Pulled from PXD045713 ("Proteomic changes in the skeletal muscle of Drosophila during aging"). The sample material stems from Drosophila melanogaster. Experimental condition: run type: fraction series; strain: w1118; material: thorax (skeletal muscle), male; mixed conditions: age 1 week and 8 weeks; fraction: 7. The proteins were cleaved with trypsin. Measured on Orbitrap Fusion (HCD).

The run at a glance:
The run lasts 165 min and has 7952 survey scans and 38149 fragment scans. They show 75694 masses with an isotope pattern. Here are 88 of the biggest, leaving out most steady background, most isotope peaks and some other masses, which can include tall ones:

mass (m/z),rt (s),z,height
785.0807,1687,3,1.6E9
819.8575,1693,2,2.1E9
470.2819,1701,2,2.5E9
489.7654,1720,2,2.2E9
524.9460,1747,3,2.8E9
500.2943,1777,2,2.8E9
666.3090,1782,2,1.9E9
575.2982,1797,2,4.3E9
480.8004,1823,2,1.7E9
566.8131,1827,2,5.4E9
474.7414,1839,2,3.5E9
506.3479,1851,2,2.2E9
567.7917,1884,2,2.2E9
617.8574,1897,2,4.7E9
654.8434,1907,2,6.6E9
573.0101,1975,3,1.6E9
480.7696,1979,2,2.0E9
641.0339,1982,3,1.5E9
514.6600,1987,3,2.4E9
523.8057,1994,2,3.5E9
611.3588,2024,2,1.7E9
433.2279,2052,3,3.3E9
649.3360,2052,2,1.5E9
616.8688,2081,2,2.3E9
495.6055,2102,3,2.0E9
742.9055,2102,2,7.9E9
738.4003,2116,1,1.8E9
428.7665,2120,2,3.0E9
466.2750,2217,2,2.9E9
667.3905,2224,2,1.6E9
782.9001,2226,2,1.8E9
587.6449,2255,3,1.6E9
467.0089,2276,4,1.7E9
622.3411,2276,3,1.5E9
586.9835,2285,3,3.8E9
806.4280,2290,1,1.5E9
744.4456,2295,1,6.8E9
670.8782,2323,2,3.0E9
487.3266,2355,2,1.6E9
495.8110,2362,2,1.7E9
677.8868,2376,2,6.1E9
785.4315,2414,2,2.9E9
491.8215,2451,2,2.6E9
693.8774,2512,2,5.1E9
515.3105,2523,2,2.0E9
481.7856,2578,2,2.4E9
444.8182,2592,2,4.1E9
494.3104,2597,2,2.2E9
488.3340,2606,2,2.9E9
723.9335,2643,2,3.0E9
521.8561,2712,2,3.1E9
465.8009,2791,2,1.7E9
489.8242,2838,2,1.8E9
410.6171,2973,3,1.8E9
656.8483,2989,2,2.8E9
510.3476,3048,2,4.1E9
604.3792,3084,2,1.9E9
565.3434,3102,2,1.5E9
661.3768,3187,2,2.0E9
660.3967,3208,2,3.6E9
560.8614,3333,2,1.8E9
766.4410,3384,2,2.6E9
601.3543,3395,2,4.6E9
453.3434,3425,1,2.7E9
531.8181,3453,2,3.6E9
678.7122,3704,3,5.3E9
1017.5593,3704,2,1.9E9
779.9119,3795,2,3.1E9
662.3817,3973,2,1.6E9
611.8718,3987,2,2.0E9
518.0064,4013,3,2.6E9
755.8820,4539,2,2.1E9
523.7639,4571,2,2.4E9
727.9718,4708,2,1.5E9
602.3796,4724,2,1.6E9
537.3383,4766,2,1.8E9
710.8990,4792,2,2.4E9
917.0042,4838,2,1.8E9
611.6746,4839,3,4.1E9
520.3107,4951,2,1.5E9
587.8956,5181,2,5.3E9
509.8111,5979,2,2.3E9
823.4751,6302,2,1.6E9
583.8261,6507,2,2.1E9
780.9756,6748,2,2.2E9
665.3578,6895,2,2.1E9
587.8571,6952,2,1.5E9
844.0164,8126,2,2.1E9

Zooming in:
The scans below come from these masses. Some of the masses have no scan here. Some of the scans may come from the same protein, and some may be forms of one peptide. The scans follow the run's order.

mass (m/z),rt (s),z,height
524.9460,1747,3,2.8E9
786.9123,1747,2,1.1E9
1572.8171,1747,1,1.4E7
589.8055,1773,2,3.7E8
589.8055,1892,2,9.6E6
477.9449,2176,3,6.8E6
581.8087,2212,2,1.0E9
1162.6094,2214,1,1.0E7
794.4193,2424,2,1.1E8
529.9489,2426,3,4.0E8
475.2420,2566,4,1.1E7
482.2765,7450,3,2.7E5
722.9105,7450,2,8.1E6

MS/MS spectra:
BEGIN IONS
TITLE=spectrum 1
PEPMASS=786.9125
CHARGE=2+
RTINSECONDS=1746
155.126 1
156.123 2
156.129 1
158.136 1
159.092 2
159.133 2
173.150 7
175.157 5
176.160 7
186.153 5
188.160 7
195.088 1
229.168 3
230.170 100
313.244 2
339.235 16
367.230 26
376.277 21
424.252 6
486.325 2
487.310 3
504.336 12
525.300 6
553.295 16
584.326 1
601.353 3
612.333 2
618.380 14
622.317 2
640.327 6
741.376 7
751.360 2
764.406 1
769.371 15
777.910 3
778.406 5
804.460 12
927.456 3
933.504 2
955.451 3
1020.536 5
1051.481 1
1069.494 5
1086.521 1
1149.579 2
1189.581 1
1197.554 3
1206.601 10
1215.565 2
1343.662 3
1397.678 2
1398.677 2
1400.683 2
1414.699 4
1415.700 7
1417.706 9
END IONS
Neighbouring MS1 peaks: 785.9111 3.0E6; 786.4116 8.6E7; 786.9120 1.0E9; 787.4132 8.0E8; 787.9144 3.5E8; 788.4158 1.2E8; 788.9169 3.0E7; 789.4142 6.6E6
Best match: [TMT6plex]-HGESEWNQK[TMT6plex]
Confidence: 0.99
Also possible: -
Peaks accounted for: 376.277 [y1], 504.336 [y2], 618.380 [y3], 804.460 [y4], 933.504 [y5], 1020.536 [y6], 1149.579 [y7], 1206.601 [y8], 367.230 [b1], 424.252 [b2], 553.295 [b3], 640.327 [b4], 769.371 [b5], 955.451 [b6], 1069.494 [b7], 1197.554 [b8], 486.325 [y2-H2O], 487.310 [y2-NH3], 601.353 [y3-NH3], 1189.581 [y8-NH3], 622.317 [b4-H2O], 751.360 [b5-H2O], 1051.481 [b7-H2O], 339.235 [a1], 525.300 [a3], 612.333 [a4], 741.376 [a5], 927.456 [a6], 777.910 [prec-H2O^2+], 778.406 [prec-NH3^2+], 159.092 [imm. W], 230.170 [intact tag]

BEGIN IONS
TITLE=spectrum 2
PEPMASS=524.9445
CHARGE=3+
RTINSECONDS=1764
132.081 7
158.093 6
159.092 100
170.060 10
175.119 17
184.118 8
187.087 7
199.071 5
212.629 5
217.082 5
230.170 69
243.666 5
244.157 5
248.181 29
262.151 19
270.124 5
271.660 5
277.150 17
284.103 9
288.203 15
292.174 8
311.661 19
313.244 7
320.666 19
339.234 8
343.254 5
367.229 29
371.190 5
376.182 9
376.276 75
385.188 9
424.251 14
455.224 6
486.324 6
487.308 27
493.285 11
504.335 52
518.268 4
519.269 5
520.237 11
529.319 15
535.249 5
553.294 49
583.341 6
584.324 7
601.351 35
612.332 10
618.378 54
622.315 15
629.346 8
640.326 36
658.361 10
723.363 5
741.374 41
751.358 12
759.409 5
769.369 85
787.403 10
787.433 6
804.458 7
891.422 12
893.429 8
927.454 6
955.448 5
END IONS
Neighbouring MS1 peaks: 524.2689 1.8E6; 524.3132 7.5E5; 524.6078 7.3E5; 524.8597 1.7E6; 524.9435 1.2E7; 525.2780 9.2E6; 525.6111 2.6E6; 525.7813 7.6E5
Same neutral mass as scan 1, in a different charge state and at about the same time. Recurring here: scan 1's b3, b4, b5, b6, y1, y2, y3 and y4.
Best match: [TMT6plex]-HGESEWNQK[TMT6plex]
Confidence: 0.99
Also possible: -
Peaks accounted for: 376.276 [y1], 504.335 [y2], 618.378 [y3], 804.458 [y4], 367.229 [b1], 184.118 [b1^2+], 424.251 [b2], 212.629 [b2^2+], 553.294 [b3], 277.150 [b3^2+], 640.326 [b4], 320.666 [b4^2+], 769.369 [b5], 385.188 [b5^2+], 955.448 [b6], 535.249 [b7^2+], 486.324 [y2-H2O], 487.308 [y2-NH3], 244.157 [y2-NH3^2+], 601.351 [y3-NH3], 787.433 [y4-NH3], 622.315 [b4-H2O], 311.661 [b4-H2O^2+], 751.358 [b5-H2O], 376.182 [b5-H2O^2+], 339.234 [a1], 612.332 [a4], 741.374 [a5], 927.454 [a6], 519.269 [prec-NH3^3+], 199.071 [int. ES-H2O], 217.082 [int. ES], 159.092 [imm. W], 230.170 [intact tag]

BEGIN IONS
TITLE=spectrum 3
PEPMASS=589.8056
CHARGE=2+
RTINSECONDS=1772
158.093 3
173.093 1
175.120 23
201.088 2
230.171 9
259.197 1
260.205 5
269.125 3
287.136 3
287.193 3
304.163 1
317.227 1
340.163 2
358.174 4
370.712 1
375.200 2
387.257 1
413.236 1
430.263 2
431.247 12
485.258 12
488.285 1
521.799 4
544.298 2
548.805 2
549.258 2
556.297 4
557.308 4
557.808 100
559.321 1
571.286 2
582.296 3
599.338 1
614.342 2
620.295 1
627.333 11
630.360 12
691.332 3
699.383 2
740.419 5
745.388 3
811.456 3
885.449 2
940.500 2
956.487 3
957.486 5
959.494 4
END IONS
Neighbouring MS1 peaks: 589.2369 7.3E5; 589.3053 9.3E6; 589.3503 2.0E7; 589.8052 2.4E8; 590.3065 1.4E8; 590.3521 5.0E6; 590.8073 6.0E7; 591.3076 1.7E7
Best match: [TMT6plex]-GM[Oxidation]DAALAER
Confidence: 0.99
Also possible: -
Peaks accounted for: 175.120 [y1], 304.163 [y2], 375.200 [y3], 488.285 [y4], 559.321 [y5], 630.360 [y6], 745.388 [y7], 287.193 [b1], 549.258 [b3], 620.295 [b4], 691.332 [b5], 158.093 [y1-NH3], 287.136 [y2-NH3], 358.174 [y3-NH3], 485.258 [b3-CH4SO], 556.297 [b4-CH4SO], 627.333 [b5-CH4SO], 740.419 [b6-CH4SO], 811.456 [b7-CH4SO], 940.500 [b8-CH4SO], 259.197 [a1], 557.808 [prec-CH4SO^2+], 230.171 [intact tag]

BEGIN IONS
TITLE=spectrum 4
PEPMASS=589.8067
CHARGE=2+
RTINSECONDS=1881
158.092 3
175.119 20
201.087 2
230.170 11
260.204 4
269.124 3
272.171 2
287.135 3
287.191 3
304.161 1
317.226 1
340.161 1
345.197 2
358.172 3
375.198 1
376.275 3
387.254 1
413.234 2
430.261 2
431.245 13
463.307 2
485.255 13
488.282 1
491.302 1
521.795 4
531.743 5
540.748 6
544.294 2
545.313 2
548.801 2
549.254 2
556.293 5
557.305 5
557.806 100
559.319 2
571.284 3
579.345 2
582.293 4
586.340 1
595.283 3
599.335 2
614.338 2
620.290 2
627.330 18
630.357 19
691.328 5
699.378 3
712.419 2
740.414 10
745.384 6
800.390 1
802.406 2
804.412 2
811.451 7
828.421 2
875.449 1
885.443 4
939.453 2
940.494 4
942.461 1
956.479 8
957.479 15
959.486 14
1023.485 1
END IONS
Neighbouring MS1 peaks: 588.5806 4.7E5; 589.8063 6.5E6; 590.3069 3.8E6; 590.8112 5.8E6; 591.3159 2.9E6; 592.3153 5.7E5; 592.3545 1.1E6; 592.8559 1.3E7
The same precursor as scan 3, but 2 min later. Recurring here: scan 3's b5, y1, y2, y3, y4, y5, y6 and y7.
Best match: [TMT6plex]-GM[Oxidation]DAALAER
Confidence: 0.99
Also possible: -
Peaks accounted for: 175.119 [y1], 304.161 [y2], 375.198 [y3], 488.282 [y4], 559.319 [y5], 630.357 [y6], 745.384 [y7], 287.191 [b1], 549.254 [b3], 620.290 [b4], 691.328 [b5], 804.412 [b6], 875.449 [b7], 158.092 [y1-NH3], 287.135 [y2-NH3], 358.172 [y3-NH3], 828.421 [y8-CH4SO], 485.255 [b3-CH4SO], 556.293 [b4-CH4SO], 627.330 [b5-CH4SO], 740.414 [b6-CH4SO], 811.451 [b7-CH4SO], 940.494 [b8-CH4SO], 557.806 [prec-CH4SO^2+], 230.170 [intact tag]

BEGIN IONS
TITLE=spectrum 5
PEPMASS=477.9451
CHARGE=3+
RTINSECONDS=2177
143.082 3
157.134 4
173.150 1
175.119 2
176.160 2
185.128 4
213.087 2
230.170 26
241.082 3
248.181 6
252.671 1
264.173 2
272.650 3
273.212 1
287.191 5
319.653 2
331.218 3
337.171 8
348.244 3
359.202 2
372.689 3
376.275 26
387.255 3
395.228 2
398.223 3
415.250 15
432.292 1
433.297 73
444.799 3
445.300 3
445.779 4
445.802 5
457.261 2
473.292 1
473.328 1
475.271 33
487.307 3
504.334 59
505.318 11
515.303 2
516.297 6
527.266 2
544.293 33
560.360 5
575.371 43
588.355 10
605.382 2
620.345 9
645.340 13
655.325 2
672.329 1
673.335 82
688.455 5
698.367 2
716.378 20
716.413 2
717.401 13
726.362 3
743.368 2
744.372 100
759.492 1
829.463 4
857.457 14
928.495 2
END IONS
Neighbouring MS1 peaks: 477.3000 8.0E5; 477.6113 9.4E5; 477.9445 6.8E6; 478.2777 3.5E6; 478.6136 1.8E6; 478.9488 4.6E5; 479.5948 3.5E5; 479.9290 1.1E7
Best match: [TMT6plex]-GQEEALAAGK[TMT6plex]
Confidence: 0.99
Also possible: -
Peaks accounted for: 376.275 [y1], 433.297 [y2], 504.334 [y3], 252.671 [y3^2+], 575.371 [y4], 688.455 [y5], 759.492 [y6], 287.191 [b1], 415.250 [b2], 544.293 [b3], 673.335 [b4], 744.372 [b5], 857.457 [b6], 928.495 [b7], 487.307 [y3-NH3], 398.223 [b2-NH3], 527.266 [b3-NH3], 655.325 [b4-H2O], 726.362 [b5-H2O], 387.255 [a2], 516.297 [a3], 645.340 [a4], 716.378 [a5], 829.463 [a6], 716.413 [prec^2+], 143.082 [int. AA], 157.134 [int. AL-CO], 185.128 [int. AL], 230.170 [intact tag]

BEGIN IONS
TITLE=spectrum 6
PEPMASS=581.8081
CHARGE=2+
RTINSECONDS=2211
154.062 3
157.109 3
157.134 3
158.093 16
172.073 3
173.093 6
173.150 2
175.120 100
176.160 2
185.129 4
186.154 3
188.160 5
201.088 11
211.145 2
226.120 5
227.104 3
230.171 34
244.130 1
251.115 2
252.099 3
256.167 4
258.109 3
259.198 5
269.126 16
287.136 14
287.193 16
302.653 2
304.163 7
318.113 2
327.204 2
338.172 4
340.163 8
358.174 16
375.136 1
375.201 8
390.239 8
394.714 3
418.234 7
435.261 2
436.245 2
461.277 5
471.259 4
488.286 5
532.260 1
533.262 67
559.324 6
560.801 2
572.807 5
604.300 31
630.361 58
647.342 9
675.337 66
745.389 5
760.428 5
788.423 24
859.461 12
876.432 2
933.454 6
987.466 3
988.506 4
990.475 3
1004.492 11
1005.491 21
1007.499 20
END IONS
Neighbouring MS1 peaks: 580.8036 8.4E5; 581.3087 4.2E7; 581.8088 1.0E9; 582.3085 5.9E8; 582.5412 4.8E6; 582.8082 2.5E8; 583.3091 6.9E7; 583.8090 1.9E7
Relative to scan 3, this peptide measures about 16.00 Da lighter. The peaks in common include scan 3's b1, y1, y2, y3, y4, y5, y6 and y7. Moved by the same mass: scan 3's b3 to 533.262, b4 to 604.300, b5 to 675.337.
Best match: [TMT6plex]-GMDAALAER
Confidence: 0.99
Also possible: -
Peaks accounted for: 175.120 [y1], 304.163 [y2], 375.201 [y3], 488.286 [y4], 559.324 [y5], 630.361 [y6], 745.389 [y7], 876.432 [y8], 287.193 [b1], 418.234 [b2], 533.262 [b3], 604.300 [b4], 675.337 [b5], 788.423 [b6], 859.461 [b7], 988.506 [b8], 157.109 [y1-H2O], 158.093 [y1-NH3], 287.136 [y2-NH3], 358.174 [y3-NH3], 471.259 [y4-NH3], 259.198 [a1], 390.239 [a2], 647.342 [a5], 760.428 [a6], 572.807 [prec-H2O^2+], 157.134 [int. AL-CO], 173.093 [int. AE-CO], 185.129 [int. AL], 201.088 [int. AE], 256.167 [int. AAL], 258.109 [int. DAA], 318.113 [int. MDA], 327.204 [int. AALA], 230.171 [intact tag]

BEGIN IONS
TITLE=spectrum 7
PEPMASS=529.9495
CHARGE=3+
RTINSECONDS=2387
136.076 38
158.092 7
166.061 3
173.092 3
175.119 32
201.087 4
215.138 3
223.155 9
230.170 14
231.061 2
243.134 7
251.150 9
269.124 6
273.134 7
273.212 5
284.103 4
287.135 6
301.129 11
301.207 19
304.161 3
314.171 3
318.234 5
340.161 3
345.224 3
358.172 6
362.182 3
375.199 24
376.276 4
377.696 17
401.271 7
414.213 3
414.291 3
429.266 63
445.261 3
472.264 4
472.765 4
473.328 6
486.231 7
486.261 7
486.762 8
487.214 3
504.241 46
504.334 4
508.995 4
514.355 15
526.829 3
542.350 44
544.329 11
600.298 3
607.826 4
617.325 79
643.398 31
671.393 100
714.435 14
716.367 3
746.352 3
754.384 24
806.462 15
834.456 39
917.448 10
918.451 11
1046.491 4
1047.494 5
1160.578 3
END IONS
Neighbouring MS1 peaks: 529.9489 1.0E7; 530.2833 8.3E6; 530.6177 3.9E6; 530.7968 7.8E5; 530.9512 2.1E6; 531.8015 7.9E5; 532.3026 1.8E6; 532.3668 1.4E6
Best match: [TMT6plex]-AQLEYHLEAER
Confidence: 0.99
Also possible: -
Peaks accounted for: 175.119 [y1], 304.161 [y2], 375.199 [y3], 504.241 [y4], 617.325 [y5], 754.384 [y6], 377.696 [y6^2+], 917.448 [y7], 1046.491 [y8], 301.207 [b1], 429.266 [b2], 542.350 [b3], 671.393 [b4], 834.456 [b5], 486.261 [b6^2+], 158.092 [y1-NH3], 287.135 [y2-NH3], 358.172 [y3-NH3], 486.231 [y4-H2O], 487.214 [y4-NH3], 600.298 [y5-NH3], 273.212 [a1], 401.271 [a2], 514.355 [a3], 643.398 [a4], 806.462 [a5], 173.092 [int. EA-CO], 201.087 [int. EA], 215.138 [int. LE-CO], 223.155 [int. HL-CO], 243.134 [int. LE], 251.150 [int. HL], 273.134 [int. YH-CO], 301.129 [int. YH], 314.171 [int. LEA], 414.213 [int. YHL], 136.076 [imm. Y], 230.170 [intact tag], 486.762 [b6^2+ M+1], 918.451 [y7 M+1]

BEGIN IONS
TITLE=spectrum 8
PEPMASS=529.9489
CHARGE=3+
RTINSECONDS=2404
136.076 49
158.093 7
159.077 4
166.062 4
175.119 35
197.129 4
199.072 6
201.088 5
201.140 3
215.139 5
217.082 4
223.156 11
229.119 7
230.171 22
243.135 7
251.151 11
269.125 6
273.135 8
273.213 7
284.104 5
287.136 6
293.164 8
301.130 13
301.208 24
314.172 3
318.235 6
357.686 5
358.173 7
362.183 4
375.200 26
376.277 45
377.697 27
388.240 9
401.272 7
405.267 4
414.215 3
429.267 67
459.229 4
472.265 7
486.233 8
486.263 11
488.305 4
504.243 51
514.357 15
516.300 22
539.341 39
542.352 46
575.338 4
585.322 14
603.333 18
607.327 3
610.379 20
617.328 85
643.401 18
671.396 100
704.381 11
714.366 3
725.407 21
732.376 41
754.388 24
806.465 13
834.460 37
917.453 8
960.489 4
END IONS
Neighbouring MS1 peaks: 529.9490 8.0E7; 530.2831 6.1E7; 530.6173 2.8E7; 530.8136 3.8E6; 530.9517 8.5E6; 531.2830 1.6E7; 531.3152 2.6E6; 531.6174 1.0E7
Same precursor as scan 7 and at about the same time. Shared peaks include scan 7's b6^2+, y1, y3, y4, y5, y6, y6^2+ and y7.
Best match: [TMT6plex]-AQLEYHLEAER
Confidence: 0.99
Also possible: -
Peaks accounted for: 175.119 [y1], 375.200 [y3], 504.243 [y4], 617.328 [y5], 754.388 [y6], 377.697 [y6^2+], 917.453 [y7], 459.229 [y7^2+], 301.208 [b1], 429.267 [b2], 542.352 [b3], 671.396 [b4], 834.460 [b5], 486.263 [b6^2+], 607.327 [b8^2+], 158.093 [y1-NH3], 287.136 [y2-NH3], 358.173 [y3-NH3], 486.233 [y4-H2O], 273.213 [a1], 401.272 [a2], 514.357 [a3], 643.401 [a4], 806.465 [a5], 201.088 [int. EA], 215.139 [int. LE-CO], 223.156 [int. HL-CO], 243.135 [int. LE], 251.151 [int. HL], 273.135 [int. YH-CO], 301.130 [int. YH], 314.172 [int. LEA], 414.215 [int. YHL], 136.076 [imm. Y], 230.171 [intact tag]

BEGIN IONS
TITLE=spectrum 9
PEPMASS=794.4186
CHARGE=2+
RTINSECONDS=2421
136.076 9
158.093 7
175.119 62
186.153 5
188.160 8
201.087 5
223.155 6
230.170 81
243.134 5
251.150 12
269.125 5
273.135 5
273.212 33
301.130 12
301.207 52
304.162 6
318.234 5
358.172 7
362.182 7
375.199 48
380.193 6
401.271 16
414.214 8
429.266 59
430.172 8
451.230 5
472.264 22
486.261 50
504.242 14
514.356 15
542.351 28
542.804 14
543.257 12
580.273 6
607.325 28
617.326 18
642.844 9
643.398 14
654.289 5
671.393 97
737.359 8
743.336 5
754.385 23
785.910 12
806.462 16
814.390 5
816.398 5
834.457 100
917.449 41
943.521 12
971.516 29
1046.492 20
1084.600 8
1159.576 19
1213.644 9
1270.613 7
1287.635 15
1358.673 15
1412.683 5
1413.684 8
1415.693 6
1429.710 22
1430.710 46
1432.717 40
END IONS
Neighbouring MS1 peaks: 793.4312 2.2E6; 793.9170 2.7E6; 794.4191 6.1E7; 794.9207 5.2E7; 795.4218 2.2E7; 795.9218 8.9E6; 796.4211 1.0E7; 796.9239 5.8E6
The same neutral mass as scan 8, in a different charge state and at about the same time. Shared peaks include scan 8's b6^2+, b8^2+, y1, y3, y4, y5, y6 and y7.
Best match: [TMT6plex]-AQLEYHLEAER
Confidence: 0.99
Also possible: -
Peaks accounted for: 175.119 [y1], 304.162 [y2], 375.199 [y3], 504.242 [y4], 617.326 [y5], 754.385 [y6], 917.449 [y7], 1046.492 [y8], 1159.576 [y9], 1287.635 [y10], 301.207 [b1], 429.266 [b2], 542.351 [b3], 671.393 [b4], 834.457 [b5], 971.516 [b6], 486.261 [b6^2+], 1084.600 [b7], 542.804 [b7^2+], 1213.644 [b8], 607.325 [b8^2+], 642.844 [b9^2+], 158.093 [y1-NH3], 358.172 [y3-NH3], 737.359 [y6-NH3], 1270.613 [y10-NH3], 273.212 [a1], 401.271 [a2], 514.356 [a3], 643.398 [a4], 806.462 [a5], 943.521 [a6], 785.910 [prec-NH3^2+], 201.087 [int. EA], 223.155 [int. HL-CO], 243.134 [int. LE], 251.150 [int. HL], 273.135 [int. YH-CO], 301.130 [int. YH], 362.182 [int. HLE-H2O], 380.193 [int. HLE], 414.214 [int. YHL], 430.172 [int. EYH], 451.230 [int. HLEA], 543.257 [int. LEYH], 136.076 [imm. Y], 230.170 [intact tag]

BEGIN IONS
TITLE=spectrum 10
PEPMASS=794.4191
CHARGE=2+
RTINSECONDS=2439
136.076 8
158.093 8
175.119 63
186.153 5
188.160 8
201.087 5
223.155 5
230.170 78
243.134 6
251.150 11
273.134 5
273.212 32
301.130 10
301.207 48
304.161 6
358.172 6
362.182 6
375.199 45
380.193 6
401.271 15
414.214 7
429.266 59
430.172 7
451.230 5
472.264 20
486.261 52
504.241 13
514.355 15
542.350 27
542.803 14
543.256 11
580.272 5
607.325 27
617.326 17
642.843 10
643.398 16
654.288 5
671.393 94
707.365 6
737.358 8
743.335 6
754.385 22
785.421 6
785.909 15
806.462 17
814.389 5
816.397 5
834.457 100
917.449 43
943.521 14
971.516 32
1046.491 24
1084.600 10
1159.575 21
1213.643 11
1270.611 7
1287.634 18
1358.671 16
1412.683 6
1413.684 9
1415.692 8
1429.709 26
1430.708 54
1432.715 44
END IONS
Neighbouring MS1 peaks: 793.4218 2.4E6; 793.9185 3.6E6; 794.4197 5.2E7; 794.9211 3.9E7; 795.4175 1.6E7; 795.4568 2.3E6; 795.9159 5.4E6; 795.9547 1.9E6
The same precursor as scan 9 and at about the same time. Shared peaks include that scan's y3, y4, y5, y6, y7, y8, y9 and y10.
Best match: [TMT6plex]-AQLEYHLEAER
Confidence: 0.99
Also possible: -
Peaks accounted for: 175.119 [y1], 304.161 [y2], 375.199 [y3], 504.241 [y4], 617.326 [y5], 754.385 [y6], 917.449 [y7], 1046.491 [y8], 1159.575 [y9], 1287.634 [y10], 301.207 [b1], 429.266 [b2], 542.350 [b3], 671.393 [b4], 834.457 [b5], 971.516 [b6], 486.261 [b6^2+], 1084.600 [b7], 542.803 [b7^2+], 1213.643 [b8], 607.325 [b8^2+], 642.843 [b9^2+], 707.365 [b10^2+], 158.093 [y1-NH3], 358.172 [y3-NH3], 737.358 [y6-NH3], 1270.611 [y10-NH3], 273.212 [a1], 401.271 [a2], 514.355 [a3], 643.398 [a4], 806.462 [a5], 943.521 [a6], 785.421 [prec-H2O^2+], 785.909 [prec-NH3^2+], 201.087 [int. EA], 223.155 [int. HL-CO], 243.134 [int. LE], 251.150 [int. HL], 273.134 [int. YH-CO], 301.130 [int. YH], 362.182 [int. HLE-H2O], 380.193 [int. HLE], 414.214 [int. YHL], 430.172 [int. EYH], 451.230 [int. HLEA], 543.256 [int. LEYH], 136.076 [imm. Y], 230.170 [intact tag]

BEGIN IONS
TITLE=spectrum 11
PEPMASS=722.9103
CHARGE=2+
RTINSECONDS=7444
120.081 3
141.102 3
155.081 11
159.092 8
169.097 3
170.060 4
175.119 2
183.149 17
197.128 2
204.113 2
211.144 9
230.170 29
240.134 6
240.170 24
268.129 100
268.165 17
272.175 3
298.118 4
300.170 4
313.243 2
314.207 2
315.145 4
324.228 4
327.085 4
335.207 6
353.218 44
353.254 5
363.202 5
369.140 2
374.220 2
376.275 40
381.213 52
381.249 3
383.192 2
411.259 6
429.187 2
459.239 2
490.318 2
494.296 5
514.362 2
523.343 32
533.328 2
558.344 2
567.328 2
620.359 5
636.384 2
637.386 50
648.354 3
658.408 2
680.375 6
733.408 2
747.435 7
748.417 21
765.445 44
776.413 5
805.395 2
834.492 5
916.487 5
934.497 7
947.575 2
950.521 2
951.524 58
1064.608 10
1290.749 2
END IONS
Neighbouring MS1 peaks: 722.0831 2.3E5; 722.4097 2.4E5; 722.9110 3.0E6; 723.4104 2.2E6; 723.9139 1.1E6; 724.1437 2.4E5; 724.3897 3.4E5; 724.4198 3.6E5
Best match: [Acetyl]-AGPLLWQNFK[TMT6plex]
Confidence: 0.99
Also possible: -
Peaks accounted for: 376.275 [y1], 523.343 [y2], 637.386 [y3], 765.445 [y4], 951.524 [y5], 1064.608 [y6], 268.129 [b3], 381.213 [b4], 494.296 [b5], 680.375 [b6], 620.359 [y3-NH3], 747.435 [y4-H2O], 748.417 [y4-NH3], 934.497 [y5-NH3], 363.202 [b4-H2O], 240.134 [a3], 353.218 [a4], 155.081 [int. GP], 183.149 [int. PL-CO], 211.144 [int. PL], 268.165 [int. GPL], 272.175 [int. LW-CO], 300.170 [int. LW], 315.145 [int. WQ], 324.228 [int. PLL], 381.249 [int. GPLL], 429.187 [int. WQN], 120.081 [imm. F], 159.092 [imm. W], 230.170 [intact tag]

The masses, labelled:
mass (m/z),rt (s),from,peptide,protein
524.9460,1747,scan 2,[TMT6plex]-HGESEWNQK[TMT6plex],Pglym78
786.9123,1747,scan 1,[TMT6plex]-HGESEWNQK[TMT6plex],Pglym78
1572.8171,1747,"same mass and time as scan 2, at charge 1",[TMT6plex]-HGESEWNQK[TMT6plex],Pglym78
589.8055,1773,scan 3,[TMT6plex]-GM[Oxidation]DAALAER,Mitofilin
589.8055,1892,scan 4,[TMT6plex]-GM[Oxidation]DAALAER,Mitofilin
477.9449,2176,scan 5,[TMT6plex]-GQEEALAAGK[TMT6plex],Pglym78
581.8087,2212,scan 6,[TMT6plex]-GMDAALAER,Mitofilin
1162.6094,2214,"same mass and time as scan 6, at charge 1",[TMT6plex]-GMDAALAER,Mitofilin
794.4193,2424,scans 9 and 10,[TMT6plex]-AQLEYHLEAER,Mitofilin
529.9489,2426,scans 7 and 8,[TMT6plex]-AQLEYHLEAER,Mitofilin
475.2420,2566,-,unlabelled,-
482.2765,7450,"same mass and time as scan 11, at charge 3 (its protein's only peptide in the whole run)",[Acetyl]-AGPLLWQNFK[TMT6plex],FI09233p (B3DN97) (rests on one peptide)
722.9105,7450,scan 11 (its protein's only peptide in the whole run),[Acetyl]-AGPLLWQNFK[TMT6plex],FI09233p (B3DN97) (rests on one peptide)

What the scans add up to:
- Scans 1, 2 and 5: 2 peptides of Phosphoglycerate mutase (Pglym78, A5XD83). These scans cover residues 12-20 and 35-44 of its 255 residues.
- Scans 3, 4, 6, 7, 8, 9 and 10: 2 peptides of MICOS complex subunit Mic60 (Mitofilin, P91928). These scans cover residues 435-445 and 525-533 of its 739 residues.